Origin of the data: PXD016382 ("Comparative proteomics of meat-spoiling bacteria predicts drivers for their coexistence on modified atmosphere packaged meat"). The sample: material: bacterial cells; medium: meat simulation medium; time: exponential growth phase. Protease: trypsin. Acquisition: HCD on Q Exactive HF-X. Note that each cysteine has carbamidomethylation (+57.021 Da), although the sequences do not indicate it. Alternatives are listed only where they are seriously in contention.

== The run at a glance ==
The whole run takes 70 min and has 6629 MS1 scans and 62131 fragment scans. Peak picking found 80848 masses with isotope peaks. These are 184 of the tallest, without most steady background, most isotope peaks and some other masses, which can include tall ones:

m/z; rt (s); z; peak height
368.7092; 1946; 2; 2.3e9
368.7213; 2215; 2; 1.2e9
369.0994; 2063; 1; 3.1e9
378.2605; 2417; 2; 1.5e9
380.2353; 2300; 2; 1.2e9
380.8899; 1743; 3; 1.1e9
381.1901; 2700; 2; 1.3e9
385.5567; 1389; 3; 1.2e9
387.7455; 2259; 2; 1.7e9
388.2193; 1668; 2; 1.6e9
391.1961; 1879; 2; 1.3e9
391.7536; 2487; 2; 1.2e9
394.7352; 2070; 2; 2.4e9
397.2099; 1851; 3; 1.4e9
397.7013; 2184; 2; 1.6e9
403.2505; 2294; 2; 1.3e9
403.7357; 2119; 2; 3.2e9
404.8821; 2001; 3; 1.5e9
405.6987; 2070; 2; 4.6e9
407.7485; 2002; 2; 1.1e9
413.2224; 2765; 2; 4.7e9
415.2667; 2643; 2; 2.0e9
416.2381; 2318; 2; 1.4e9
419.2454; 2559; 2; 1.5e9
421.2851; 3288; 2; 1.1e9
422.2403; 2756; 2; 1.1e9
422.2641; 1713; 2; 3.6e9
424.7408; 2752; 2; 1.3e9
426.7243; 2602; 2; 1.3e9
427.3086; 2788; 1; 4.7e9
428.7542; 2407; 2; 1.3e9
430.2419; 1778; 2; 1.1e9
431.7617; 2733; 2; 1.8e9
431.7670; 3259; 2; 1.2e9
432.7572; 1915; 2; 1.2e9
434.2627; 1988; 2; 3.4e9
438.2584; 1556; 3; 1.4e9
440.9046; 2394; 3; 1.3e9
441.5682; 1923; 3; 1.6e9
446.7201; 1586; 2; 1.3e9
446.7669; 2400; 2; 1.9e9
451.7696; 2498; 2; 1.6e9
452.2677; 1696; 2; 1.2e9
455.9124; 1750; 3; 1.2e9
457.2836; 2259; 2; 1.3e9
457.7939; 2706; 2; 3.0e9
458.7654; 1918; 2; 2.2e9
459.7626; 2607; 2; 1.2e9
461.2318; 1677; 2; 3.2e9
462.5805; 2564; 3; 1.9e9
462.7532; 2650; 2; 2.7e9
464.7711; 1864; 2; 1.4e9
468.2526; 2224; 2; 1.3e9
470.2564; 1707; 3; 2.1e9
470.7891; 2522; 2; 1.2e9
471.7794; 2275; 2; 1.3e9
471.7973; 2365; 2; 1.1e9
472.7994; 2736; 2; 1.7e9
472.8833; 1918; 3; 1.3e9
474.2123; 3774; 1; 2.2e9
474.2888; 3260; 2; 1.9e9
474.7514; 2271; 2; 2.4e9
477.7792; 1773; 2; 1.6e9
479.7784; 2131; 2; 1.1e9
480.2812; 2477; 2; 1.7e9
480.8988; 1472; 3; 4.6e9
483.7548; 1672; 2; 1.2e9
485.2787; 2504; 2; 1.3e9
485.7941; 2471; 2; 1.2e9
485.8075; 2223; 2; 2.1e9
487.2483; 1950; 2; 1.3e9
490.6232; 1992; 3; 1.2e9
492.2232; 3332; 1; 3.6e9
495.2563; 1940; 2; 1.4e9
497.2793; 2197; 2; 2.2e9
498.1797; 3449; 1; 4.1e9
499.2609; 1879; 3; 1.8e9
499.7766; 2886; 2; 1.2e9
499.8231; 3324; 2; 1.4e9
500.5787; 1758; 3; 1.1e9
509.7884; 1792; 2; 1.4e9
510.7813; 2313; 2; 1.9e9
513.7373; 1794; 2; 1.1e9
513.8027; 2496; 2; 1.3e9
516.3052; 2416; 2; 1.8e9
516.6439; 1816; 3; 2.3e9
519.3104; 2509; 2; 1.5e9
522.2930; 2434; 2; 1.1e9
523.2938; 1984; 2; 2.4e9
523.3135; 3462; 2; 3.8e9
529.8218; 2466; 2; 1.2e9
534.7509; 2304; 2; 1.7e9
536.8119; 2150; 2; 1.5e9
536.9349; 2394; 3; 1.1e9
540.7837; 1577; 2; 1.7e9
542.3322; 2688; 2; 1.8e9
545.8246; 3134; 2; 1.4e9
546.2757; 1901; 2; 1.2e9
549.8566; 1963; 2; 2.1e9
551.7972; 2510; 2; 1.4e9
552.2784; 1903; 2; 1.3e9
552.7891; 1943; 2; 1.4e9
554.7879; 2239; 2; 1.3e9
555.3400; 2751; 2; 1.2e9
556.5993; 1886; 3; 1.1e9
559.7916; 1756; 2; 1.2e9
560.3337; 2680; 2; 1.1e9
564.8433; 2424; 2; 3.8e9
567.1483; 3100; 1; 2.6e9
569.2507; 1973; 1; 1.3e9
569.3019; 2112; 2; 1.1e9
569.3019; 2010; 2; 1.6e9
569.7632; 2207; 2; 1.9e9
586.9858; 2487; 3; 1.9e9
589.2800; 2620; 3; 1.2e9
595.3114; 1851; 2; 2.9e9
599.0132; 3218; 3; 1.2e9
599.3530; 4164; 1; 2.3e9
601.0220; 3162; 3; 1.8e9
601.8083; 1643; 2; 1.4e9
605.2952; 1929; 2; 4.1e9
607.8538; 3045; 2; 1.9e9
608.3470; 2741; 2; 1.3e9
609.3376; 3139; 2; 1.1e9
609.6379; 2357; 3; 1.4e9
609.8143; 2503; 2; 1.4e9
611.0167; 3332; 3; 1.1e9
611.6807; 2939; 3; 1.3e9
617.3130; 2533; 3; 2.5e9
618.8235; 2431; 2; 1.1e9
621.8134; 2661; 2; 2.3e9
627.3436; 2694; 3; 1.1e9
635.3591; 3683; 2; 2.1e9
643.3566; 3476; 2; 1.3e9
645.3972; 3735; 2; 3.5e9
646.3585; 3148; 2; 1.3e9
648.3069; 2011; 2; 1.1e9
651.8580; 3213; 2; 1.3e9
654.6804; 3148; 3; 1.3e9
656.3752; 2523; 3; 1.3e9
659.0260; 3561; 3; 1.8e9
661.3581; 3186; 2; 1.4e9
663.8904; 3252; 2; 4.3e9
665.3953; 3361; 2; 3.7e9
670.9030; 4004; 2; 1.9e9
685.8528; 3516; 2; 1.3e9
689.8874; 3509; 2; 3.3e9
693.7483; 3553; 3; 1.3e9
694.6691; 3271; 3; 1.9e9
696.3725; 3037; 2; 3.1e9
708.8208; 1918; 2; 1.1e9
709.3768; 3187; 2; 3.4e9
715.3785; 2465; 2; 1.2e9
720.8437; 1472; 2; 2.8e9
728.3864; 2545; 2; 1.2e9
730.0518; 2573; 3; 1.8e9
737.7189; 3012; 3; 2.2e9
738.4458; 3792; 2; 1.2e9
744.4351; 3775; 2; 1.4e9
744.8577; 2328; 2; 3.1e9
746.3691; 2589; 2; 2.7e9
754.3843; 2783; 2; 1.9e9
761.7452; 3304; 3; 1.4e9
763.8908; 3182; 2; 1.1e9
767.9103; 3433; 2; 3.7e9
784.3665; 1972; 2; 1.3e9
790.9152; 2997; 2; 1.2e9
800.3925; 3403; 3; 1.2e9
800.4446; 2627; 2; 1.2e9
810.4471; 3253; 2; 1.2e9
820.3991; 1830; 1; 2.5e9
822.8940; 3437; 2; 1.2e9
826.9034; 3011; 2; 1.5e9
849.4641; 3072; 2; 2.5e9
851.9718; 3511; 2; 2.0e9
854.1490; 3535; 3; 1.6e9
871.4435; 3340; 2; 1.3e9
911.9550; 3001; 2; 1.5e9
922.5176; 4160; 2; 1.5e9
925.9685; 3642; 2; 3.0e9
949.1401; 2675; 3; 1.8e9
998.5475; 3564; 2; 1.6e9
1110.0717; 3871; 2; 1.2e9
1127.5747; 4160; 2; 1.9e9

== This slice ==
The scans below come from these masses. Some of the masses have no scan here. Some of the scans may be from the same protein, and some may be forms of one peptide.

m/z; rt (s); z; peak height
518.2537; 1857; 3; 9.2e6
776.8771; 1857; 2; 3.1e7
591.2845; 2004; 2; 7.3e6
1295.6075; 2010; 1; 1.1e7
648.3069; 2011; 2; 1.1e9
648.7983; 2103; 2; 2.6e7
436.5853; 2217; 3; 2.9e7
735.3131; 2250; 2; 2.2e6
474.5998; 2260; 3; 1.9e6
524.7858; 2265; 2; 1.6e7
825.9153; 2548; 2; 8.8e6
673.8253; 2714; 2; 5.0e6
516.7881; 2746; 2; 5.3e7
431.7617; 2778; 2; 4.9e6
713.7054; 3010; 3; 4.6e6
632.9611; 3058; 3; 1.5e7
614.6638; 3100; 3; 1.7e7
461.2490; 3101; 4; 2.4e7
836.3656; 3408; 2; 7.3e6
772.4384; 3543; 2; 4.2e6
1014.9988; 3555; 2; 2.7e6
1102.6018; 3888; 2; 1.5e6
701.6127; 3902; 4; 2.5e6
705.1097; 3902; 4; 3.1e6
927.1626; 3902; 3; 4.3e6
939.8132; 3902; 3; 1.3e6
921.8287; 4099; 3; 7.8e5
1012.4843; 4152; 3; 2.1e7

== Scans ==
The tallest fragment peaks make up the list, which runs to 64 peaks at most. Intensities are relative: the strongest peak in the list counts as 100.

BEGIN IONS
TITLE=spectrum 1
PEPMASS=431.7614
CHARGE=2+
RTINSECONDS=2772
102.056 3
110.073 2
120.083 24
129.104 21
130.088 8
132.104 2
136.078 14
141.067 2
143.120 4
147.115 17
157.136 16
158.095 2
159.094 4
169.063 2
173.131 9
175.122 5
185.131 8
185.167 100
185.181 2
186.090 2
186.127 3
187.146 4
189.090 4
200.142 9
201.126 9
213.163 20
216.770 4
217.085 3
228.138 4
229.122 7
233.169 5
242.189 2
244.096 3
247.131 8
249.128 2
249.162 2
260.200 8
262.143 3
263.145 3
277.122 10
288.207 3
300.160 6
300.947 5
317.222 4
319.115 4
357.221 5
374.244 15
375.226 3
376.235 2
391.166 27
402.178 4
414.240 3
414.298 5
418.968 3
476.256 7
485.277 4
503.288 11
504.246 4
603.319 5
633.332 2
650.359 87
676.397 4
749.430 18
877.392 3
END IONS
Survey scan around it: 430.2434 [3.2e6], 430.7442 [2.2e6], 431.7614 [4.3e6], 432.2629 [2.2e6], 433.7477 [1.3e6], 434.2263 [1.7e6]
Rank 1: LVFENLK (confidence 99%)
Source protein: Aldehyde-alcohol dehydrogenase (adhE, A0AAW9JXB7)
Peak labels:
* 147.115 = y1 +K
* 260.200 = y2 +L
* 374.244 = y3 +N
* 503.288 = y4 +E
* 650.359 = y5 +F
* 749.430 = y6 +V
* 213.163 = b2 +LV
* 603.319 = b5 +FEN
* 129.104 = y1-H2O
* 130.088 = y1-NH3
* 242.189 = y2-H2O
* 357.221 = y3-NH3
* 485.277 = y4-H2O
* 633.332 = y5-NH3
* 185.167 = a2
* 200.142 = int NL-CO
* 228.138 = int NL
* 244.096 = int EN
* 249.128 = int FE-CO
* 277.122 = int FE
* 391.166 = int FEN
* 102.056 = immonium E
* 120.083 = immonium F

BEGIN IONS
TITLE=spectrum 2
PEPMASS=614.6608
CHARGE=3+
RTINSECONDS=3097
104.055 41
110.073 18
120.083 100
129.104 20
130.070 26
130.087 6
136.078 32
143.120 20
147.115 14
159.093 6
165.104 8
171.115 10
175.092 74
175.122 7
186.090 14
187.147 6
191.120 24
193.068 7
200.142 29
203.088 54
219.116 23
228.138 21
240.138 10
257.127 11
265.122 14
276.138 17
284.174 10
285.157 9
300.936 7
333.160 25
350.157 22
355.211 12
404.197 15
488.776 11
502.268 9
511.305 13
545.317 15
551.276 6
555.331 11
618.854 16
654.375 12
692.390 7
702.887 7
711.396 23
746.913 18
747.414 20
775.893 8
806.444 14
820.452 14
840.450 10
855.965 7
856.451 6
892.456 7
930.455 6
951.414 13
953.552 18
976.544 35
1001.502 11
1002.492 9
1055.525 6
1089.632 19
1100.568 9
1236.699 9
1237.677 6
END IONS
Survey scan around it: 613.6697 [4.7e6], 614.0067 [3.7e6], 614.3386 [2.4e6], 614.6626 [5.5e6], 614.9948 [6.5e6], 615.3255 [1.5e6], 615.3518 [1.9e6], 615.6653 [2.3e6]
Rank 1: MAFANAFLGINHSIAHK (confidence 99%)
Source protein: Aldehyde-alcohol dehydrogenase (adhE, A0AAW9JXB7)
Peak labels:
* 147.115 = y1 +K
* 284.174 = y2 +H
* 355.211 = y3 +A
* 555.331 = y5 +SI
* 692.390 = y6 +H
* 806.444 = y7 +N
* 976.544 = y9 +GI
* 488.776 = y9++
* 1089.632 = y10 +L
* 545.317 = y10++
* 1236.699 = y11 +F
* 618.854 = y11++
* 654.375 = y12++ +A
* 711.396 = y13++ +N
* 746.913 = y14++ +A
* 820.452 = y15++ +F
* 855.965 = y16++ +A
* 203.088 = b2 +MA
* 350.157 = b3 +F
* 129.104 = y1-H2O
* 130.087 = y1-NH3
* 702.887 = y13-NH3++
* 175.092 = a2
* 143.120 = int LG-CO
* 171.115 = int LG
* 186.090 = int AN
* 191.120 = int AF-CO
* 200.142 = int IN-CO
* 219.116 = int AF
* 228.138 = int IN
* 257.127 = int ANA
* 285.157 = int GIN
* 333.160 = int FAN
* 404.197 = int AFAN
* 104.055 = immonium M
* 110.073 = immonium H
* 120.083 = immonium F
* 747.414 = y14++ M+1

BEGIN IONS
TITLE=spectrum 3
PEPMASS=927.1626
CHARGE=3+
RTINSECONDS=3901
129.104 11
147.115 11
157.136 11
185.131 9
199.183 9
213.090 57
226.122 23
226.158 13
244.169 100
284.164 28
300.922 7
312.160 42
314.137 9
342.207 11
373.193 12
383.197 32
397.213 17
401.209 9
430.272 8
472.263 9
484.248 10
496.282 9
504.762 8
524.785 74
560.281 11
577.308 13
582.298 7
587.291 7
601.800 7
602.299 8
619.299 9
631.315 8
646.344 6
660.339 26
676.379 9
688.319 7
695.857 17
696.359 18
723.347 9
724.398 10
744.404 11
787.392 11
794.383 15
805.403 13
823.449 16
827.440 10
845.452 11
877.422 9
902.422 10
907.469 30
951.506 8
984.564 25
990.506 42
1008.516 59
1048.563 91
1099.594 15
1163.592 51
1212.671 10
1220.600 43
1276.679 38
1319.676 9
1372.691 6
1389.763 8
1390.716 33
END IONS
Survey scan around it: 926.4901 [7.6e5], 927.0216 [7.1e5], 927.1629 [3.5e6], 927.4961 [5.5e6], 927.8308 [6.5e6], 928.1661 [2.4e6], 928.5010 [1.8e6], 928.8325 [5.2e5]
Rank 1: YPLADYALTPDVAIIDPQFVM(ox)SVPK (confidence 98%)
Source protein: Aldehyde-alcohol dehydrogenase (adhE, A0AAW9JXB7)
Peak labels:
* 147.115 = y1 +K
* 244.169 = y2 +P
* 430.272 = y4 +SV
* 577.308 = y5 +M(ox)
* 676.379 = y6 +V
* 823.449 = y7 +F
* 951.506 = y8 +Q
* 1048.563 = y9 +P
* 524.785 = y9++
* 1163.592 = y10 +D
* 582.298 = y10++
* 1276.679 = y11 +I
* 1389.763 = y12 +I
* 560.281 = b5
* 723.347 = b6 +Y
* 794.383 = b7 +A
* 907.469 = b8 +L
* 1008.516 = b9 +T
* 1220.600 = b11 +PD
* 1319.676 = b12 +V
* 1390.716 = b13 +A
* 129.104 = y1-H2O
* 226.158 = y2-H2O
* 984.564 = y9-CH4SO
* 1099.594 = y10-CH4SO
* 990.506 = b9-H2O
* 1372.691 = b13-H2O
* 157.136 = int LA-CO
* 185.131 = int LA
* 213.090 = int PD
* 226.122 = int PQ
* 284.164 = int SVP
* 312.160 = int PDV
* 314.137 = int TPD
* 342.207 = int IID
* 373.193 = int PQF
* 383.197 = int PDVA
* 397.213 = int PLAD
* 472.263 = int PQFV
* 496.282 = int PDVAI
* 619.299 = int PQFVM(ox)
* 631.315 = int PLADYA

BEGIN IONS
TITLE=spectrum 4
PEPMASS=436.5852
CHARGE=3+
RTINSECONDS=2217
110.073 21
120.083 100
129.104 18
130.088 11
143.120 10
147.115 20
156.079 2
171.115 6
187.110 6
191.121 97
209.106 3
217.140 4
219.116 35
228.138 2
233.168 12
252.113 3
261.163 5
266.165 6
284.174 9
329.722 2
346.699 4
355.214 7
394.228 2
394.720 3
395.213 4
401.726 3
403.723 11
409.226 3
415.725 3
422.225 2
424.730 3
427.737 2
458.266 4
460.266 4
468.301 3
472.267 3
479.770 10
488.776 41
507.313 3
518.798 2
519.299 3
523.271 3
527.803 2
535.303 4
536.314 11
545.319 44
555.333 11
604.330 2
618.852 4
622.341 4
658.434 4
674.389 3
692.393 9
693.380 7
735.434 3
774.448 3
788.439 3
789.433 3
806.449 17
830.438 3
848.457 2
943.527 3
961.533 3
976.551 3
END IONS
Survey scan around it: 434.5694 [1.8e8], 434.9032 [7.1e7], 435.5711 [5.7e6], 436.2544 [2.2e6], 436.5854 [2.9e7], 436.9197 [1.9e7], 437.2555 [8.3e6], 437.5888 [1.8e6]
Against scan 2, this peptide measures about 534.23 Da lighter. The peaks in common include that scan's y2, y3, y5, y6, y9, y9++, y10++ and y11++.
Rank 1: AFLGINHSIAHK (confidence 70%) / AFLGINHSLAHK (confidence 30%)
Source protein: Aldehyde-alcohol dehydrogenase (adhE, A0AAW9JXB7)
Peak labels (top candidate):
* 147.115 = y1 +K
* 284.174 = y2 +H
* 355.214 = y3 +A
* 468.301 = y4 +I
* 555.333 = y5 +S
* 692.393 = y6 +H
* 346.699 = y6++
* 403.723 = y7++ +N
* 460.266 = y8++ +I
* 976.551 = y9 +G
* 488.776 = y9++
* 545.319 = y10++ +L
* 618.852 = y11++ +F
* 219.116 = b2 +AF
* 129.104 = y1-H2O
* 130.088 = y1-NH3
* 266.165 = y2-H2O
* 674.389 = y6-H2O
* 394.720 = y7-H2O++
* 395.213 = y7-NH3++
* 479.770 = y9-H2O++
* 536.314 = y10-H2O++
* 191.121 = a2
* 143.120 = int LG-CO
* 171.115 = int LG
* 209.106 = int AH
* 228.138 = int IN
* 233.168 = int FL-CO
* 252.113 = int NH
* 261.163 = int FL
* 409.226 = int HSIA
* 110.073 = immonium H
* 120.083 = immonium F

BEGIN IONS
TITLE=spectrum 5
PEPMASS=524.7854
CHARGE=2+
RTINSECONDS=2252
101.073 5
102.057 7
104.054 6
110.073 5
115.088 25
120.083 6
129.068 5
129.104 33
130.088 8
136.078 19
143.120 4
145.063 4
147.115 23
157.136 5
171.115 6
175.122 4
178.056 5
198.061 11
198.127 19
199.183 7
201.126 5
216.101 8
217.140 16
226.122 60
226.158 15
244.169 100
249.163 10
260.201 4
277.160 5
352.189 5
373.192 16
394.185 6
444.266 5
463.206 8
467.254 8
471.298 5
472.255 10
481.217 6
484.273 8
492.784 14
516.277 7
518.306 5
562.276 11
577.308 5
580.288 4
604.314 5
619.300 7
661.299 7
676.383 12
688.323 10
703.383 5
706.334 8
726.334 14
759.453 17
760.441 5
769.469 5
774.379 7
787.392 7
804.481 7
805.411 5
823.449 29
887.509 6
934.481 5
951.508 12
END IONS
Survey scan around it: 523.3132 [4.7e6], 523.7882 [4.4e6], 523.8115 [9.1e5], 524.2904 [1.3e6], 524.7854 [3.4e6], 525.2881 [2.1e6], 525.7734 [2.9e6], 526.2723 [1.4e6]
Against scan 3, this peptide measures about 1730.91 Da lighter. Recurring here: that scan's y1, y2, y5, y6, y7 and y8.
Rank 1: PQFVM(ox)SVPK (confidence 99%)
Source protein: Aldehyde-alcohol dehydrogenase (adhE, A0AAW9JXB7)
Peak labels:
* 147.115 = y1 +K
* 244.169 = y2 +P
* 577.308 = y5 +M(ox)SV
* 676.383 = y6 +V
* 823.449 = y7 +F
* 951.508 = y8 +Q
* 226.122 = b2 +PQ
* 373.192 = b3 +F
* 619.300 = b5 +VM(ox)
* 706.334 = b6 +S
* 129.104 = y1-H2O
* 130.088 = y1-NH3
* 226.158 = y2-H2O
* 759.453 = y7-CH4SO
* 887.509 = y8-CH4SO
* 934.481 = y8-NH3
* 467.254 = y8-H2O++
* 688.323 = b6-H2O
* 787.392 = b7-H2O
* 198.127 = a2
* 492.784 = p-CH4SO++
* 516.277 = p-NH3++
* 394.185 = int FVM(ox)
* 481.217 = int FVM(ox)S
* 101.073 = immonium Q
* 104.054 = immonium M
* 120.083 = immonium F

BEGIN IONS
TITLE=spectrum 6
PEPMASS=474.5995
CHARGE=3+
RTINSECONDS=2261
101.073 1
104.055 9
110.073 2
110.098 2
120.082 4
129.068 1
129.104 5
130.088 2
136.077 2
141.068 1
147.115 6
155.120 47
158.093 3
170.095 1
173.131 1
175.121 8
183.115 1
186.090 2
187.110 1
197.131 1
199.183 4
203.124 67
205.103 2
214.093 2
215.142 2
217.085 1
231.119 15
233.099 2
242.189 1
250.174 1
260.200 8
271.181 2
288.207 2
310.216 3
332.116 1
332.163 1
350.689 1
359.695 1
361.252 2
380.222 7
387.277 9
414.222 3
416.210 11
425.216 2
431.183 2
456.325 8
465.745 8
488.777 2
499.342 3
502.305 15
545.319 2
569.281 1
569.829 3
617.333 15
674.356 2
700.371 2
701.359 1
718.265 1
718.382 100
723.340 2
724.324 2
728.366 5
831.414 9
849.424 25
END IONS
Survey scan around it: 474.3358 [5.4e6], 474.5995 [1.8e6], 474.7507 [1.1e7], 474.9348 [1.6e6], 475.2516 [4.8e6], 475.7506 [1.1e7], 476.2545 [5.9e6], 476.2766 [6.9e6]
Rank 1: unassigned

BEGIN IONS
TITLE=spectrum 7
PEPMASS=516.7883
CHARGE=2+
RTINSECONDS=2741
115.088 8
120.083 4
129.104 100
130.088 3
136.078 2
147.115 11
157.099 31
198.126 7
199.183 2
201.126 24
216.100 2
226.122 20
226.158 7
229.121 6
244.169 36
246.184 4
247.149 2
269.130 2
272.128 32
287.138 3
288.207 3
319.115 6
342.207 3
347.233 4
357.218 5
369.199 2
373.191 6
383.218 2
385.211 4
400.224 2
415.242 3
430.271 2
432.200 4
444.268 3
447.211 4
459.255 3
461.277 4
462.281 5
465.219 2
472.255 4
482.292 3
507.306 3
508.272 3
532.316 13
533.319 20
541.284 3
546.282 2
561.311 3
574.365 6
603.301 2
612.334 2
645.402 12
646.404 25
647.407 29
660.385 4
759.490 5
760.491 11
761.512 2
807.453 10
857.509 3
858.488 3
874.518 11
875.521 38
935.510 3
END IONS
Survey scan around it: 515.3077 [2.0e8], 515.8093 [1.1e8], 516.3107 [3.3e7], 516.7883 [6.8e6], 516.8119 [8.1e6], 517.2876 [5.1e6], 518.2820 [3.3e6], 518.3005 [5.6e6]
Relative to scan 5, this peptide measures about 15.99 Da lighter. Recurring here: that scan's b2, b3, y1 and y2. Moved by the same mass: scan 5's b5 to 603.301, y5 to 561.311, y6 to 660.385, y7 to 807.453, y8 to 935.510.
Rank 1: PQFVMSVPK (confidence 99%)
Source protein: Aldehyde-alcohol dehydrogenase (adhE, A0AAW9JXB7)
Peak labels:
* 147.115 = y1 +K
* 244.169 = y2 +P
* 430.271 = y4 +SV
* 561.311 = y5 +M
* 660.385 = y6 +V
* 807.453 = y7 +F
* 935.510 = y8 +Q
* 226.122 = b2 +PQ
* 373.191 = b3 +F
* 472.255 = b4 +V
* 603.301 = b5 +M
* 129.104 = y1-H2O
* 130.088 = y1-NH3
* 226.158 = y2-H2O
* 459.255 = y8-H2O++
* 198.126 = a2
* 444.268 = a4
* 508.272 = p-NH3++
* 465.219 = int FVMS
* 120.083 = immonium F

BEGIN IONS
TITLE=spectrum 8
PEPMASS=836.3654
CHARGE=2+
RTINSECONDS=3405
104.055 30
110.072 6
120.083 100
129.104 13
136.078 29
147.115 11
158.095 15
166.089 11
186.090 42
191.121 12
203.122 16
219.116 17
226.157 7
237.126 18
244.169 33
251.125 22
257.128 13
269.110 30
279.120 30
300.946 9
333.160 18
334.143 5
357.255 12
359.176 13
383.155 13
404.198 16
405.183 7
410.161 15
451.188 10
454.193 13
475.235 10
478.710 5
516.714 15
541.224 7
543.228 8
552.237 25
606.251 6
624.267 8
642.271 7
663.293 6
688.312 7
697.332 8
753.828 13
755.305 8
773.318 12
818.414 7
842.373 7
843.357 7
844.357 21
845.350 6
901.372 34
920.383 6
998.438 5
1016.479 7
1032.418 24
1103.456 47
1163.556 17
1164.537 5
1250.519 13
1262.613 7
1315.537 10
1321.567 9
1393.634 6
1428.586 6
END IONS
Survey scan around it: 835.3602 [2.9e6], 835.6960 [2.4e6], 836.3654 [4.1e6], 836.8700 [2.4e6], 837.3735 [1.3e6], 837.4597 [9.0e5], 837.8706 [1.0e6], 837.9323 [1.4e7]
Rank 1: MHNASTMAGMAFANAF (confidence 99%)
Source protein: Aldehyde-alcohol dehydrogenase (adhE, A0AAW9JXB7)
Peak labels:
* 166.089 = y1 +F
* 237.126 = y2 +A
* 269.110 = b2 +MH
* 383.155 = b3 +N
* 454.193 = b4 +A
* 541.224 = b5 +S
* 642.271 = b6 +T
* 773.318 = b7 +M
* 844.357 = b8 +A
* 901.372 = b9 +G
* 451.188 = b9++
* 1032.418 = b10 +M
* 516.714 = b10++
* 1103.456 = b11 +A
* 552.237 = b11++
* 1250.519 = b12 +F
* 1321.567 = b13 +A
* 753.828 = b15++ +NA
* 219.116 = y2-H2O
* 333.160 = y3-H2O
* 334.143 = y3-NH3
* 404.198 = y4-H2O
* 405.183 = y4-NH3
* 624.267 = b6-H2O
* 755.305 = b7-H2O
* 543.228 = b11-H2O++
* 158.095 = int NA-CO
* 186.090 = int NA
* 257.128 = int ANA
* 104.055 = immonium M
* 110.072 = immonium H
* 120.083 = immonium F

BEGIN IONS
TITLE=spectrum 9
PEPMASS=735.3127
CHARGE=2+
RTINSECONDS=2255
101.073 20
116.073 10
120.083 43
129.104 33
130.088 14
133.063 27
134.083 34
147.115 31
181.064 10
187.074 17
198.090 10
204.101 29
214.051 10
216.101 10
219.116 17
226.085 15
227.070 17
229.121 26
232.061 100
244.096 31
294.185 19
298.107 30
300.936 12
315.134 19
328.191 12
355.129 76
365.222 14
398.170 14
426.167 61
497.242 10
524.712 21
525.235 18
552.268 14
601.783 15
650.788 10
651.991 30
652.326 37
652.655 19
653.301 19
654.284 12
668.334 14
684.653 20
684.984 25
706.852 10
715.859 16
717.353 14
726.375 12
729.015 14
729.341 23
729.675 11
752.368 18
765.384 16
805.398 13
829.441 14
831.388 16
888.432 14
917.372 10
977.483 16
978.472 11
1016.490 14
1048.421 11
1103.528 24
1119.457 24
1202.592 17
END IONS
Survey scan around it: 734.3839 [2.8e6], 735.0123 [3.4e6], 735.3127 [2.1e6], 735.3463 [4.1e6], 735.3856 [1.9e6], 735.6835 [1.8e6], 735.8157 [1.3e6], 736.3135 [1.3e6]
Rank 1: MHNASTM(ox)AGMAFAN (confidence 45%) / M(ox)HNASTMAGMAFAN (confidence 30%)
Source protein: Aldehyde-alcohol dehydrogenase (adhE, A0AAW9JXB7), if the peptide is right
Peak labels (top candidate):
* 133.063 = y1 +N
* 204.101 = y2 +A
* 917.372 = b9
* 1048.421 = b10 +M
* 524.712 = b10++
* 1119.457 = b11 +A
* 187.074 = y2-NH3
* 120.083 = immonium F

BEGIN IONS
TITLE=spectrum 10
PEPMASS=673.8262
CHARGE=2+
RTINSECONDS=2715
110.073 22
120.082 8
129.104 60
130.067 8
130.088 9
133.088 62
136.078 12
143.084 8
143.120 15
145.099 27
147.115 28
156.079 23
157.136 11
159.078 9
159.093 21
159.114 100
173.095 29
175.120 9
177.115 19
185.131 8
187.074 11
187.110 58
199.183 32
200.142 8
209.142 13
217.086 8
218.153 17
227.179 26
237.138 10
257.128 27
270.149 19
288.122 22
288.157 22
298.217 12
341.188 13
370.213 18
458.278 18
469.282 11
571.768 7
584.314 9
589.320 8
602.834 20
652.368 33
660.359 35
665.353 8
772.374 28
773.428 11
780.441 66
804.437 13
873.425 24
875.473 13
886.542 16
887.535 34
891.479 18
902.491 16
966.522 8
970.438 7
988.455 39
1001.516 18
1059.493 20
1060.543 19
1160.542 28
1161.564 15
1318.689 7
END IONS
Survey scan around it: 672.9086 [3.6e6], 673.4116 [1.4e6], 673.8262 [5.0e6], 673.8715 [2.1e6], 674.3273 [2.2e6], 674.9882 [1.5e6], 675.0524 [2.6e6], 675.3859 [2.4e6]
Rank 1: SVTADTGMDVLTH (confidence 99%)
Source protein: Aldehyde-alcohol dehydrogenase (adhE, A0AAW9JXB7)
Peak labels:
* 156.079 = y1 +H
* 257.128 = y2 +T
* 370.213 = y3 +L
* 469.282 = y4 +V
* 584.314 = y5 +D
* 772.374 = y7 +GM
* 873.425 = y8 +T
* 988.455 = y9 +D
* 1059.493 = y10 +A
* 1160.542 = y11 +T
* 187.110 = b2 +SV
* 288.157 = b3 +T
* 970.438 = y9-H2O
* 571.768 = y11-H2O++
* 270.149 = b3-H2O
* 341.188 = b4-H2O
* 159.114 = a2
* 288.122 = int TAD
* 110.073 = immonium H

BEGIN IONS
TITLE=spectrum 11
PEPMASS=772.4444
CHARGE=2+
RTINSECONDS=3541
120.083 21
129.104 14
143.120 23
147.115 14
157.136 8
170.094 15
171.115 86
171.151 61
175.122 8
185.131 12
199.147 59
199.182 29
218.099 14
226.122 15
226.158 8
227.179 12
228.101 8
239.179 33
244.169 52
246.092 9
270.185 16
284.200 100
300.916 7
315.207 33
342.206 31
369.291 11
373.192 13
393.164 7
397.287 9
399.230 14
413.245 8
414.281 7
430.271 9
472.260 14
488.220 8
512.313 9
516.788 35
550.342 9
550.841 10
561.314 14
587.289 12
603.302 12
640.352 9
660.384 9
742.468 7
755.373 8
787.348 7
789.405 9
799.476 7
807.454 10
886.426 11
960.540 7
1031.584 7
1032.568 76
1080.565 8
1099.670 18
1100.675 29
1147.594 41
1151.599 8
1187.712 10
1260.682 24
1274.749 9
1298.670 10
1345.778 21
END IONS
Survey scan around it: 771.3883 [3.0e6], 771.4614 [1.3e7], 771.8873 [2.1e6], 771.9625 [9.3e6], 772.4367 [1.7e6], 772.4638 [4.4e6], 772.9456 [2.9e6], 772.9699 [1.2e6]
Compared with scan 7, the neutral mass is about 511.31 Da heavier. Shared peaks include that scan's y1, y2, y4, y5, y6 and y7.
Rank 1: VAIIDPQFVMSVPK (confidence 99%)
Source protein: Aldehyde-alcohol dehydrogenase (adhE, A0AAW9JXB7)
Peak labels:
* 147.115 = y1 +K
* 244.169 = y2 +P
* 430.271 = y4 +SV
* 561.314 = y5 +M
* 660.384 = y6 +V
* 807.454 = y7 +F
* 1032.568 = y9 +PQ
* 516.788 = y9++
* 1147.594 = y10 +D
* 1260.682 = y11 +I
* 171.115 = b2 +VA
* 284.200 = b3 +I
* 397.287 = b4 +I
* 512.313 = b5 +D
* 129.104 = y1-H2O
* 226.158 = y2-H2O
* 413.245 = y4-NH3
* 143.120 = a2
* 369.291 = a4
* 157.136 = int AI-CO
* 185.131 = int AI
* 199.182 = int II-CO
* 226.122 = int PQ
* 227.179 = int II
* 342.206 = int IID
* 373.192 = int PQF
* 472.260 = int PQFV
* 488.220 = int DPQF
* 603.302 = int PQFVM
* 120.083 = immonium F

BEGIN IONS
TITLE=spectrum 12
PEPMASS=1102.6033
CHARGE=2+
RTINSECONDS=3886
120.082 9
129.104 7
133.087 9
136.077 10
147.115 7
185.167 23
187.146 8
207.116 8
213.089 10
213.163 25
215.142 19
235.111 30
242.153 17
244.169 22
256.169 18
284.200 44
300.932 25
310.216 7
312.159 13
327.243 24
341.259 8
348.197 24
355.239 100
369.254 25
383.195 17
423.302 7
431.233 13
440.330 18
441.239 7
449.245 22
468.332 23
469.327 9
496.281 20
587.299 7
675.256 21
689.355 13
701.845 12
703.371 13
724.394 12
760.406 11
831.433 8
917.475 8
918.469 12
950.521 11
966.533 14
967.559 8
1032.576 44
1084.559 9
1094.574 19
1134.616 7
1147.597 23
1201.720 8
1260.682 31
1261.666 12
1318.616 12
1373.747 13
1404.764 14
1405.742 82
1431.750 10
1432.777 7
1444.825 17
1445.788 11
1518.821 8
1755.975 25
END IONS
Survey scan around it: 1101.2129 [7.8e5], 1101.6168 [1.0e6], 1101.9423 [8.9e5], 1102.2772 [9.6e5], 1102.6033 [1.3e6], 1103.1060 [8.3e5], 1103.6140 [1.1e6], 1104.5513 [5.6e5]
Against scan 11, this peptide measures about 660.32 Da heavier. Recurring here: that scan's y1, y2, y9, y10 and y11. Shifted by that mass: that scan's b2 to 831.433 (b8 here).
Rank 1: YALTPDVAIIDPQFVMSVPK (confidence 90%)
Source protein: Aldehyde-alcohol dehydrogenase (adhE, A0AAW9JXB7)
Peak labels:
* 147.115 = y1 +K
* 244.169 = y2 +P
* 1032.576 = y9
* 1147.597 = y10 +D
* 1260.682 = y11 +I
* 235.111 = b2 +YA
* 348.197 = b3 +L
* 449.245 = b4 +T
* 831.433 = b8
* 129.104 = y1-H2O
* 431.233 = b4-H2O
* 207.116 = a2
* 284.200 = int VAI
* 312.159 = int PDV
* 383.195 = int PDVA
* 496.281 = int PDVAI
* 120.082 = immonium F
* 136.077 = immonium Y

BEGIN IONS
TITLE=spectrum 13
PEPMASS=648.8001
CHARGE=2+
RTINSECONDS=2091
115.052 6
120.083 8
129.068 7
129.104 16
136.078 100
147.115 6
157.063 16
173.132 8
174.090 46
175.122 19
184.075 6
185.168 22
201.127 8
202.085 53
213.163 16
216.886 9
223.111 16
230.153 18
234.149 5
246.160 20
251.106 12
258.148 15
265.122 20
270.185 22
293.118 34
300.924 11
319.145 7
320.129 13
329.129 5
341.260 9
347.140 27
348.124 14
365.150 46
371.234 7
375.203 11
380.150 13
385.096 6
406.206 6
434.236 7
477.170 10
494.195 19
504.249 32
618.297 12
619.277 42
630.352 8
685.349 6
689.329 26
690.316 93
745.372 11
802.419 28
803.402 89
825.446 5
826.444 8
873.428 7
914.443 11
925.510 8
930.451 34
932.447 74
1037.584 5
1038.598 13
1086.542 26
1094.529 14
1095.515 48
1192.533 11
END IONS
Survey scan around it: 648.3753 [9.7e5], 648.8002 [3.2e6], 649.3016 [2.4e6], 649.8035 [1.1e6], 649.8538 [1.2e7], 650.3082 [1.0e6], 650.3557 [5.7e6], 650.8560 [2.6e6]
Rank 1: NSYELAN(deam)EEAR (confidence 98%)
Source protein: Aldehyde-alcohol dehydrogenase (adhE, A0AAW9JXB7)
Peak labels:
* 175.122 = y1 +R
* 246.160 = y2 +A
* 375.203 = y3 +E
* 504.249 = y4 +E
* 619.277 = y5 +N(deam)
* 690.316 = y6 +A
* 803.402 = y7 +L
* 932.447 = y8 +E
* 1095.515 = y9 +Y
* 202.085 = b2 +NS
* 365.150 = b3 +Y
* 494.195 = b4 +E
* 914.443 = y8-H2O
* 184.075 = b2-H2O
* 347.140 = b3-H2O
* 348.124 = b3-NH3
* 477.170 = b4-NH3
* 174.090 = a2
* 223.111 = int SY-CO
* 251.106 = int SY
* 265.122 = int YE-CO
* 293.118 = int YE
* 380.150 = int SYE
* 406.206 = int YEL
* 136.078 = immonium Y

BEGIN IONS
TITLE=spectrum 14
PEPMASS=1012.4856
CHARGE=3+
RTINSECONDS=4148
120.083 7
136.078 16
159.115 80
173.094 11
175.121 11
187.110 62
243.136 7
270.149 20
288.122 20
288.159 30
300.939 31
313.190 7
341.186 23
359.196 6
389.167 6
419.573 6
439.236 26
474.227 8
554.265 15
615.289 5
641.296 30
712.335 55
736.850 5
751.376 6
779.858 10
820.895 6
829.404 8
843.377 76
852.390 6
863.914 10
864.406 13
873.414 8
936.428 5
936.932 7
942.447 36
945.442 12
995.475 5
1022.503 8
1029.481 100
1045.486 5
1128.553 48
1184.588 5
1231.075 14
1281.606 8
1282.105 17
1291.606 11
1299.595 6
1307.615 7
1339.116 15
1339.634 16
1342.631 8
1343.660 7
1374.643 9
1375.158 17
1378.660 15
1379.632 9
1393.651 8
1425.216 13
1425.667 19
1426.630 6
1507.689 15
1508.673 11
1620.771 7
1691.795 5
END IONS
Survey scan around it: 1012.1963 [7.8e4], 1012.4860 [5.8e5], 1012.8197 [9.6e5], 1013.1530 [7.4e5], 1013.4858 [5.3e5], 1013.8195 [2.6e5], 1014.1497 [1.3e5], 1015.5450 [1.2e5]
Rank 1: SVTADTGM(ox)DVLTHAIESYVSVMASDYTR (confidence 99%)
Source protein: Aldehyde-alcohol dehydrogenase (adhE, A0AAW9JXB7)
Peak labels:
* 175.121 = y1 +R
* 439.236 = y3 +YT
* 554.265 = y4 +D
* 641.296 = y5 +S
* 712.335 = y6 +A
* 843.377 = y7 +M
* 942.447 = y8 +V
* 1029.481 = y9 +S
* 1128.553 = y10 +V
* 1291.606 = y11 +Y
* 1378.660 = y12 +S
* 1507.689 = y13 +E
* 1620.771 = y14 +I
* 1691.795 = y15 +A
* 1231.075 = y22++
* 1281.606 = y23++ +T
* 1339.116 = y24++ +D
* 1374.643 = y25++ +A
* 187.110 = b2 +SV
* 288.159 = b3 +T
* 359.196 = b4 +A
* 474.227 = b5 +D
* 829.404 = b16++
* 270.149 = b3-H2O
* 341.186 = b4-H2O
* 863.914 = b17-H2O++
* 945.442 = b18-H2O++
* 159.115 = a2
* 173.094 = int TA
* 243.136 = int IE
* 288.122 = int TAD
* 136.078 = immonium Y
* 1282.105 = y23++ M+1

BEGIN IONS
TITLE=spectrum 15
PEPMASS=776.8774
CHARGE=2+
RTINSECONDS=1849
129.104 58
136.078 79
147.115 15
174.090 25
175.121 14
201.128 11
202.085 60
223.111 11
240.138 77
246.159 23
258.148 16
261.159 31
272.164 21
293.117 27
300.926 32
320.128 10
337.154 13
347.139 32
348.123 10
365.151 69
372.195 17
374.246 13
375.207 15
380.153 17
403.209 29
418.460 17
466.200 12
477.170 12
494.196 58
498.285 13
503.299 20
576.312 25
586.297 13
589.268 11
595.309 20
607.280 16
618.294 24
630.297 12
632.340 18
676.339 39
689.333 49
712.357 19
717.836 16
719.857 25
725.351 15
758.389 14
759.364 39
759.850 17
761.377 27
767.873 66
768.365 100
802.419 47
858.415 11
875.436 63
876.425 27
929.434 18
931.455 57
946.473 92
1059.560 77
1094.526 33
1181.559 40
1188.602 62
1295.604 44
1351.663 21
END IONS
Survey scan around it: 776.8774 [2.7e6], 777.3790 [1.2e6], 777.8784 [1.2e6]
Compared with scan 13, this peptide measures about 256.15 Da heavier. The peaks in common include scan 13's b2, b3 and b4. Shifted by that mass: that scan's y5 to 875.436 (y7 here), y6 to 946.473 (y8 here), y7 to 1059.560 (y9 here), y8 to 1188.602 (y10 here), y9 to 1351.663 (y11 here).
Rank 1: NSYELANEEAREK (confidence 99%)
Source protein: Aldehyde-alcohol dehydrogenase (adhE, A0AAW9JXB7)
Peak labels:
* 147.115 = y1 +K
* 503.299 = y4 +ARE
* 632.340 = y5 +E
* 875.436 = y7 +NE
* 946.473 = y8 +A
* 1059.560 = y9 +L
* 1188.602 = y10 +E
* 1351.663 = y11 +Y
* 676.339 = y11++
* 719.857 = y12++ +S
* 202.085 = b2 +NS
* 365.151 = b3 +Y
* 494.196 = b4 +E
* 607.280 = b5 +L
* 129.104 = y1-H2O
* 258.148 = y2-H2O
* 372.195 = y6-H2O++
* 858.415 = y7-NH3
* 929.434 = y8-NH3
* 586.297 = y10-NH3++
* 347.139 = b3-H2O
* 348.123 = b3-NH3
* 477.170 = b4-NH3
* 589.268 = b5-H2O
* 630.297 = b11-H2O++
* 174.090 = a2
* 337.154 = a3
* 466.200 = a4
* 767.873 = p-H2O++
* 768.365 = p-NH3++
* 293.117 = int YE
* 380.153 = int SYE
* 136.078 = immonium Y

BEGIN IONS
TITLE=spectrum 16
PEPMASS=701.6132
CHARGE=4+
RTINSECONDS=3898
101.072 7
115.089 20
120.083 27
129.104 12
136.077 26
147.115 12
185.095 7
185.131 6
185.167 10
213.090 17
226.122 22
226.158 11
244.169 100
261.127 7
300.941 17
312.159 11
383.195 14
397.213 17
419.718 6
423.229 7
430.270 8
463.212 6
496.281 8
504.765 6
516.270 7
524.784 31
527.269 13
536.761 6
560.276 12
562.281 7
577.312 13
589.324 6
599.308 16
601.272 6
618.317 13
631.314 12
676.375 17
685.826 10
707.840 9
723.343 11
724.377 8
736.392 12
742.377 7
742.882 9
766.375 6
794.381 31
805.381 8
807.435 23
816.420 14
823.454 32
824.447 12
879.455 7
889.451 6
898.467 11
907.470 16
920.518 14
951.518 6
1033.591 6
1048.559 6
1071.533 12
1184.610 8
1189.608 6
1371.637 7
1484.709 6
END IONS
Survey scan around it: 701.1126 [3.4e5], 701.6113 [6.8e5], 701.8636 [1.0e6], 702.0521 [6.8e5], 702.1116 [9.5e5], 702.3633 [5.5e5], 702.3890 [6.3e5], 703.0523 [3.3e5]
Compared with scan 3, the neutral mass is about 23.96 Da heavier. The peaks in common include that scan's y2, y4, y5, y6, y7, y8, y9 and y9++.
Rank 1: YPLADYALTPDVAIIDPQFVM(ox)SVPK and an aluminium ion in place of three protons (+23.958 Da), position not fixed by the fragments (confidence 90%)
Source protein: Aldehyde-alcohol dehydrogenase (adhE, A0AAW9JXB7)
Peak labels:
* 147.115 = y1 +K
* 244.169 = y2 +P
* 430.270 = y4 +SV
* 577.312 = y5 +M(ox)
* 676.375 = y6 +V
* 823.454 = y7 +F
* 951.518 = y8 +Q
* 1048.559 = y9 +P
* 524.784 = y9++
* 742.882 = y13++
* 898.467 = y16++ +PDV
* 261.127 = b2 +YP
* 560.276 = b5 +LAD
* 723.343 = b6 +Y
* 794.381 = b7 +A
* 907.470 = b8 +L
* 129.104 = y1-H2O
* 226.158 = y2-H2O
* 516.270 = y9-NH3++
* 889.451 = b8-H2O
* 185.095 = int PD-CO
* 185.131 = int LA
* 213.090 = int PD
* 226.122 = int PQ
* 312.159 = int PDV
* 383.195 = int PDVA
* 397.213 = int PLAD
* 496.281 = int PDVAI
* 631.314 = int PLADYA
* 101.072 = immonium Q
* 120.083 = immonium F
* 136.077 = immonium Y

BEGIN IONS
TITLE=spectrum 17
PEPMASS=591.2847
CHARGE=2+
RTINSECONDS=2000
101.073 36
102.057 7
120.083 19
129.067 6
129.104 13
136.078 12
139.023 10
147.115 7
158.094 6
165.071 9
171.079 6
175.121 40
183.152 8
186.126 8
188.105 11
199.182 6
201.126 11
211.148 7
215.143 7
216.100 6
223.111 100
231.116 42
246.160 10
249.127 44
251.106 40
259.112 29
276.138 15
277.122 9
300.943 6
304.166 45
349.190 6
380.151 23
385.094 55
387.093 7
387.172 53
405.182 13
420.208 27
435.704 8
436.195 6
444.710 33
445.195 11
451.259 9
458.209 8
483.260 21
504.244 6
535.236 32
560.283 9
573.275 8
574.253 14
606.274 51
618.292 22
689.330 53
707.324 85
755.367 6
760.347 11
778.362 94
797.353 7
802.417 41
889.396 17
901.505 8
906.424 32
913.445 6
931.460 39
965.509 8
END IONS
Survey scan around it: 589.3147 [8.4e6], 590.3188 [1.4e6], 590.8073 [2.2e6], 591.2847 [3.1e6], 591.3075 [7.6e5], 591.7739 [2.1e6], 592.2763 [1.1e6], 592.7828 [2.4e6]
Compared with scan 13, the neutral mass is about 115.03 Da lighter. The peaks in common include that scan's y1, y2 and y4.
Rank 1: SYELANEEAR (confidence 99%)
Source protein: Aldehyde-alcohol dehydrogenase (adhE, A0AAW9JXB7)
Peak labels:
* 175.121 = y1 +R
* 246.160 = y2 +A
* 504.244 = y4 +EE
* 618.292 = y5 +N
* 689.330 = y6 +A
* 802.417 = y7 +L
* 931.460 = y8 +E
* 251.106 = b2 +SY
* 380.151 = b3 +E
* 158.094 = y1-NH3
* 913.445 = y8-H2O
* 223.111 = a2
* 102.057 = immonium E
* 136.078 = immonium Y

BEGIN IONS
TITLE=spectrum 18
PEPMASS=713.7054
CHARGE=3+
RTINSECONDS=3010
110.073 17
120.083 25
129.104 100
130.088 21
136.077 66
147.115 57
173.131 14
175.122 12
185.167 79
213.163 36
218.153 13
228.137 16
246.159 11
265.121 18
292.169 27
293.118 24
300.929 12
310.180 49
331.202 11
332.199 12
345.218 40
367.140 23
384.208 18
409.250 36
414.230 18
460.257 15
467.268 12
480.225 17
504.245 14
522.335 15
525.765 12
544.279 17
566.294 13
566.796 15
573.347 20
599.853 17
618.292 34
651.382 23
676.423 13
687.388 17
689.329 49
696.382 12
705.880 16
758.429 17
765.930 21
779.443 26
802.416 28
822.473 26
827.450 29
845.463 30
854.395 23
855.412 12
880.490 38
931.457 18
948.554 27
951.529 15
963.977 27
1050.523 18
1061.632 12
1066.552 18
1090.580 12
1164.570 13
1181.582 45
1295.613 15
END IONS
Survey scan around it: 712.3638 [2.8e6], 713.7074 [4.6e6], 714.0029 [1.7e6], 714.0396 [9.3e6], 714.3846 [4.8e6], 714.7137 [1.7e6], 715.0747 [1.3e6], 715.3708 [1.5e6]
Against scan 17, the neutral mass is about 957.54 Da heavier. Recurring here: that scan's y1, y2, y4, y5, y6, y7 and y8.
Rank 1: LVFENLKNSYELANEEAR (confidence 90%)
Source protein: Aldehyde-alcohol dehydrogenase (adhE, A0AAW9JXB7)
Peak labels:
* 175.122 = y1 +R
* 246.159 = y2 +A
* 504.245 = y4 +EE
* 618.292 = y5 +N
* 689.329 = y6 +A
* 802.416 = y7 +L
* 931.457 = y8 +E
* 1295.613 = y11 +NSY
* 963.977 = y16++
* 213.163 = b2 +LV
* 185.167 = a2
* 120.083 = immonium F
* 136.077 = immonium Y
Likely also present: KYPALNASIDDATQEIVYK, charge 3, m/z 713.71; its peaks: y1 147.115, b2 292.169, y2 310.180, y3 409.250, y4 522.335, b5 573.347, y5 651.382, b6 687.388, b7 758.429, y6 779.443, b8 845.463, y7 880.490, y8 951.529, y9 1066.552, y10 1181.582

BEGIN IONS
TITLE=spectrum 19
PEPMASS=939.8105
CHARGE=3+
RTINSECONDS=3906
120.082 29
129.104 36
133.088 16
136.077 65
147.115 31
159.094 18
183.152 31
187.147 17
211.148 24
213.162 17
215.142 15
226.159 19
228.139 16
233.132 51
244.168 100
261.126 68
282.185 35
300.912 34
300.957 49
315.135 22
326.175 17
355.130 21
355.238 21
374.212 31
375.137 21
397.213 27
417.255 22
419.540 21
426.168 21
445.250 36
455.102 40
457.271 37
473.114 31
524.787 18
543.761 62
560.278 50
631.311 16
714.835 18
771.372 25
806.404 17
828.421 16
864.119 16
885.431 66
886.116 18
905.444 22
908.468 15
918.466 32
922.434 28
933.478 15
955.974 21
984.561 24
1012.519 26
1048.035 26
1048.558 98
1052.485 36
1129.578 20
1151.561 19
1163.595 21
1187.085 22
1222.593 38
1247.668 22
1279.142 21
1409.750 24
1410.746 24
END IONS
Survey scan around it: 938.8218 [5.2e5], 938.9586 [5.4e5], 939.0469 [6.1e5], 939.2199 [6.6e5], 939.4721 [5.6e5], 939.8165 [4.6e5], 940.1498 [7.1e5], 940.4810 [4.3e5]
Compared with scan 3, this peptide measures about 37.94 Da heavier. Recurring here: that scan's b5, y1, y2, y9, y9++ and y10.
Rank 1: YPLADYALTPDVAIIDPQFVM(ox)SVPK, carrying a calcium ion in place of two protons (+37.947 Da) at an undetermined site (confidence 90%)
Source protein: Aldehyde-alcohol dehydrogenase (adhE, A0AAW9JXB7)
Peak labels:
* 147.115 = y1 +K
* 244.168 = y2 +P
* 1048.558 = y9
* 524.787 = y9++
* 1163.595 = y10 +D
* 905.444 = y16++
* 955.974 = y17++ +T
* 1012.519 = y18++ +L
* 1048.035 = y19++ +A
* 1129.578 = y20++ +Y
* 1187.085 = y21++ +D
* 1222.593 = y22++ +A
* 1279.142 = y23++ +L
* 261.126 = b2 +YP
* 374.212 = b3 +L
* 445.250 = b4 +A
* 560.278 = b5 +D
* 129.104 = y1-H2O
* 226.159 = y2-H2O
* 984.561 = y9-CH4SO
* 233.132 = a2
* 417.255 = a4
* 183.152 = int PL-CO
* 187.147 = int LT-CO
* 211.148 = int PL
* 215.142 = int LT
* 282.185 = int PLA
* 326.175 = int IDP
* 397.213 = int PLAD
* 631.311 = int PLADYA
* 120.082 = immonium F
* 136.077 = immonium Y

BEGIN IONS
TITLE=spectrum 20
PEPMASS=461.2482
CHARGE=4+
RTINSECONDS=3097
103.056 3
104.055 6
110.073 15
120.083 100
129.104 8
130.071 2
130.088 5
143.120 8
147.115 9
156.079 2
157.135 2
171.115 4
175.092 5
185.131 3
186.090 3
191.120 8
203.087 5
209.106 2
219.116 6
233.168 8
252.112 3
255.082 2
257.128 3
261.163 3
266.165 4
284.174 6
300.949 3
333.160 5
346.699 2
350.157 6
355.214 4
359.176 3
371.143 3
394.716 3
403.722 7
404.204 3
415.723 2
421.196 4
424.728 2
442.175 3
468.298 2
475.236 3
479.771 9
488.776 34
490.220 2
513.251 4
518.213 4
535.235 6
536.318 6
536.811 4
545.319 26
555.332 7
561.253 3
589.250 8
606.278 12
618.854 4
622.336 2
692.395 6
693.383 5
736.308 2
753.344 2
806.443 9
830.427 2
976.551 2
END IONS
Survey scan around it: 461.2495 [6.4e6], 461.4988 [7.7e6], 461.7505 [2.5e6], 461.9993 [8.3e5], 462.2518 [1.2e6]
The same neutral mass as scan 2, in a different charge state and at about the same time. Shared peaks include scan 2's y3, y5, y6, y7, y9, y9++, y10++ and y11++.
Rank 1: MAFANAFLGINHSIAHK (confidence 99%)
Source protein: Aldehyde-alcohol dehydrogenase (adhE, A0AAW9JXB7)
Peak labels:
* 147.115 = y1 +K
* 284.174 = y2 +H
* 355.214 = y3 +A
* 468.298 = y4 +I
* 555.332 = y5 +S
* 692.395 = y6 +H
* 346.699 = y6++
* 806.443 = y7 +N
* 403.722 = y7++
* 976.551 = y9 +GI
* 488.776 = y9++
* 545.319 = y10++ +L
* 618.854 = y11++ +F
* 203.087 = b2 +MA
* 350.157 = b3 +F
* 421.196 = b4 +A
* 535.235 = b5 +N
* 606.278 = b6 +A
* 753.344 = b7 +F
* 129.104 = y1-H2O
* 130.088 = y1-NH3
* 266.165 = y2-H2O
* 394.716 = y7-H2O++
* 479.771 = y9-H2O++
* 536.318 = y10-H2O++
* 536.811 = y10-NH3++
* 518.213 = b5-NH3
* 589.250 = b6-NH3
* 175.092 = a2
* 143.120 = int LG-CO
* 157.135 = int IA-CO
* 171.115 = int LG
* 185.131 = int IA
* 186.090 = int AN
* 191.120 = int AF-CO
* 209.106 = int AH
* 219.116 = int AF
* 233.168 = int FL-CO
* 252.112 = int NH
* 257.128 = int ANA
* 261.163 = int FL
* 333.160 = int FAN
* 104.055 = immonium M
* 110.073 = immonium H
* 120.083 = immonium F

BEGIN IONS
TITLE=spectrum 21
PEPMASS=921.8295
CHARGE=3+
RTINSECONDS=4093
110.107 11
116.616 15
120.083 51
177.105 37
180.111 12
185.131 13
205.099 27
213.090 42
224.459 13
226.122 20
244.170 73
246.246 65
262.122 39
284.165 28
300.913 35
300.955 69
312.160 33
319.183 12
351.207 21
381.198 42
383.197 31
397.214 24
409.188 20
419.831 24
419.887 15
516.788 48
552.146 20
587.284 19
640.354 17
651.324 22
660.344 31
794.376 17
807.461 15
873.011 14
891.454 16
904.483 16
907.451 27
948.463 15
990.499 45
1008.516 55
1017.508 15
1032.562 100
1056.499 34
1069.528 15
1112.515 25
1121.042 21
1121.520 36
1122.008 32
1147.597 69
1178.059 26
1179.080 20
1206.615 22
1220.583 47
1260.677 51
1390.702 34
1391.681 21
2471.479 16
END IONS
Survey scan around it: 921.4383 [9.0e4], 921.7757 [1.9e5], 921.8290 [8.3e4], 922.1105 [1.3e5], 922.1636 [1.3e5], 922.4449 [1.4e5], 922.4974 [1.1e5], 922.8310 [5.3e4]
Compared with scan 3, the neutral mass is about 16.00 Da lighter. Recurring here: that scan's b7, b8, b9, b11, b13 and y2. Moved by the same mass, divided by the ion's charge: scan 3's y7 to 807.461, y9 to 1032.562, y9++ to 516.788, y10 to 1147.597, y11 to 1260.677.
Rank 1: YPLADYALTPDVAIIDPQFVMSVPK (confidence 90%)
Source protein: Aldehyde-alcohol dehydrogenase (adhE, A0AAW9JXB7)
Peak labels:
* 244.170 = y2 +PK
* 807.461 = y7
* 1032.562 = y9 +PQ
* 516.788 = y9++
* 1147.597 = y10 +D
* 1260.677 = y11 +I
* 794.376 = b7
* 907.451 = b8 +L
* 1008.516 = b9 +T
* 1220.583 = b11 +PD
* 1390.702 = b13 +VA
* 990.499 = b9-H2O
* 284.165 = int SVP
* 312.160 = int PDV
* 383.197 = int PDVA
* 397.214 = int PLAD
* 120.083 = immonium F

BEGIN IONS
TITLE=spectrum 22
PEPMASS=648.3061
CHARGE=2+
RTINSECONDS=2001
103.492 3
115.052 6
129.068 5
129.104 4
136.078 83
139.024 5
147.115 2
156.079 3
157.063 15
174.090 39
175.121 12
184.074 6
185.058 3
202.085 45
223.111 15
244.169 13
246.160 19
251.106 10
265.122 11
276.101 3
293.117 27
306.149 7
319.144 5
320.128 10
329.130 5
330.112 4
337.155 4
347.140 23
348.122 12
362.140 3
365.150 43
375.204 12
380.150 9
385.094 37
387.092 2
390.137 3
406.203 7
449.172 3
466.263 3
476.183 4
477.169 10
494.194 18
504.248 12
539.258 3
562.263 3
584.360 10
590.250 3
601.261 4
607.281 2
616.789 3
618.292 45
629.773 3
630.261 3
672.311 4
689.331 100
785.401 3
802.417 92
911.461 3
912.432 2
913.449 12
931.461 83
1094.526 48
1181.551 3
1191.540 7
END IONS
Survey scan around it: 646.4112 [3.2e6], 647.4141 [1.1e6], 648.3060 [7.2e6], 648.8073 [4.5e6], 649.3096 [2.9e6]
Compared with scan 13, this peptide measures about 0.99 Da lighter. Recurring here: scan 13's b2, b3, b4, y1, y2, y3 and y4. Shifted by that mass: scan 13's y5 to 618.292, y6 to 689.331, y7 to 802.417, y8 to 931.461, y9 to 1094.526.
Rank 1: NSYELANEEAR (confidence 99%)
Source protein: Aldehyde-alcohol dehydrogenase (adhE, A0AAW9JXB7)
Peak labels:
* 175.121 = y1 +R
* 246.160 = y2 +A
* 375.204 = y3 +E
* 504.248 = y4 +E
* 618.292 = y5 +N
* 689.331 = y6 +A
* 802.417 = y7 +L
* 931.461 = y8 +E
* 1094.526 = y9 +Y
* 1181.551 = y10 +S
* 202.085 = b2 +NS
* 365.150 = b3 +Y
* 494.194 = b4 +E
* 607.281 = b5 +L
* 601.261 = y5-NH3
* 913.449 = y8-H2O
* 539.258 = y9-NH3++
* 184.074 = b2-H2O
* 185.058 = b2-NH3
* 347.140 = b3-H2O
* 348.122 = b3-NH3
* 476.183 = b4-H2O
* 477.169 = b4-NH3
* 590.250 = b5-NH3
* 174.090 = a2
* 337.155 = a3
* 223.111 = int SY-CO
* 251.106 = int SY
* 265.122 = int YE-CO
* 293.117 = int YE
* 362.140 = int SYE-H2O
* 380.150 = int SYE
* 406.203 = int YEL
* 136.078 = immonium Y

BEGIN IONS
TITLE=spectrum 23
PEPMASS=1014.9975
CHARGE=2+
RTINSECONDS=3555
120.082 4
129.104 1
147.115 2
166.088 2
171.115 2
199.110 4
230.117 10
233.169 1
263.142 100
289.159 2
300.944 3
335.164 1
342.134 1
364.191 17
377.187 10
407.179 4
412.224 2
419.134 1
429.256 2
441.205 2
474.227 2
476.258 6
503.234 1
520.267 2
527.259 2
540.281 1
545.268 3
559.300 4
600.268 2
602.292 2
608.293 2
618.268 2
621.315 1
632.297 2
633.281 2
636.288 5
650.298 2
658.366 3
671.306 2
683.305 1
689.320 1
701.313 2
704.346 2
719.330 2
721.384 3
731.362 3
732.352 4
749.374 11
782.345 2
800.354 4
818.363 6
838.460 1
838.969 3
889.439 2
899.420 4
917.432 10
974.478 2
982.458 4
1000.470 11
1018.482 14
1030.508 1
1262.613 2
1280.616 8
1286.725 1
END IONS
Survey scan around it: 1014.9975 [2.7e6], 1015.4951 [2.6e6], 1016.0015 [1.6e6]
Rank 1: TQFVCIPTTSGTGSEVTPF (confidence 90%)
Source protein: Aldehyde-alcohol dehydrogenase (adhE, A0AAW9JXB7)
Peak labels:
* 166.088 = y1 +F
* 263.142 = y2 +P
* 364.191 = y3 +T
* 1280.616 = y13
* 230.117 = b2 +TQ
* 377.187 = b3 +F
* 476.258 = b4 +V
* 636.288 = b5 +C
* 749.374 = b6 +I
* 1262.613 = y13-H2O
* 731.362 = b6-H2O
* 732.352 = b6-NH3
* 1030.508 = b9-H2O
* 608.293 = a5
* 721.384 = a6
* 171.115 = int PT-CO
* 199.110 = int PT
* 407.179 = int FVC
* 520.267 = int FVCI
* 120.082 = immonium F

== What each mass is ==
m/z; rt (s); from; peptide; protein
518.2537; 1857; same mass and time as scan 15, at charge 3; NSYELANEEAREK; adhE
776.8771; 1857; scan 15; NSYELANEEAREK; adhE
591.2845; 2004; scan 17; SYELANEEAR; adhE
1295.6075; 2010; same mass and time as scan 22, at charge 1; NSYELANEEAR; adhE
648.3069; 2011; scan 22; NSYELANEEAR; adhE
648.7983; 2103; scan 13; NSYELAN(deam)EEAR; adhE
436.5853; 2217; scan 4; AFLGINHSIAHK (I or L uncertain); adhE
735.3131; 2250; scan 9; MHNASTM(ox)AGMAFAN (only a guess); adhE, if the peptide is right
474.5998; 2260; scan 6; not assigned; -
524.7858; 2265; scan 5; PQFVM(ox)SVPK; adhE
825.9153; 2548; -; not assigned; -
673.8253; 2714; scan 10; SVTADTGMDVLTH; adhE
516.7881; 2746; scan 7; PQFVMSVPK; adhE
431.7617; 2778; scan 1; LVFENLK; adhE
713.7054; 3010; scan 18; LVFENLKNSYELANEEAR; adhE
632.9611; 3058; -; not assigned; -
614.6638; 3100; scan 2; MAFANAFLGINHSIAHK; adhE
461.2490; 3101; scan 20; MAFANAFLGINHSIAHK; adhE
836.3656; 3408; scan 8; MHNASTMAGMAFANAF; adhE
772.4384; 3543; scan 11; VAIIDPQFVMSVPK; adhE
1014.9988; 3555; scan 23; TQFVCIPTTSGTGSEVTPF; adhE
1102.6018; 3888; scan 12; YALTPDVAIIDPQFVMSVPK; adhE
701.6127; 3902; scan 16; YPLADYALTPDVAIIDPQFVM(ox)SVPK + an aluminium ion in place of three protons (+23.958 Da) (site open); adhE
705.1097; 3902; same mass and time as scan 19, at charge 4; YPLADYALTPDVAIIDPQFVM(ox)SVPK, carrying a calcium ion in place of two protons (+37.947 Da) at an undetermined site; adhE
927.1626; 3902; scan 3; YPLADYALTPDVAIIDPQFVM(ox)SVPK; adhE
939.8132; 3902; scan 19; YPLADYALTPDVAIIDPQFVM(ox)SVPK with a calcium ion in place of two protons (+37.947 Da) (unlocalised); adhE
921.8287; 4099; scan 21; YPLADYALTPDVAIIDPQFVMSVPK; adhE
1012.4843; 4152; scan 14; SVTADTGM(ox)DVLTHAIESYVSVMASDYTR; adhE

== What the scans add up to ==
- Scans 1, 2, 3, 4, 5, 7, 8, 10, 11, 12, 13, 14, 15, 16, 17, 18, 19, 20, 21, 22 and 23: 15 peptides of Aldehyde-alcohol dehydrogenase (adhE, A0AAW9JXB7). These scans cover residues 599-617, 629-681 and 690-735 of its 869 residues. Scan 9 may belong here too.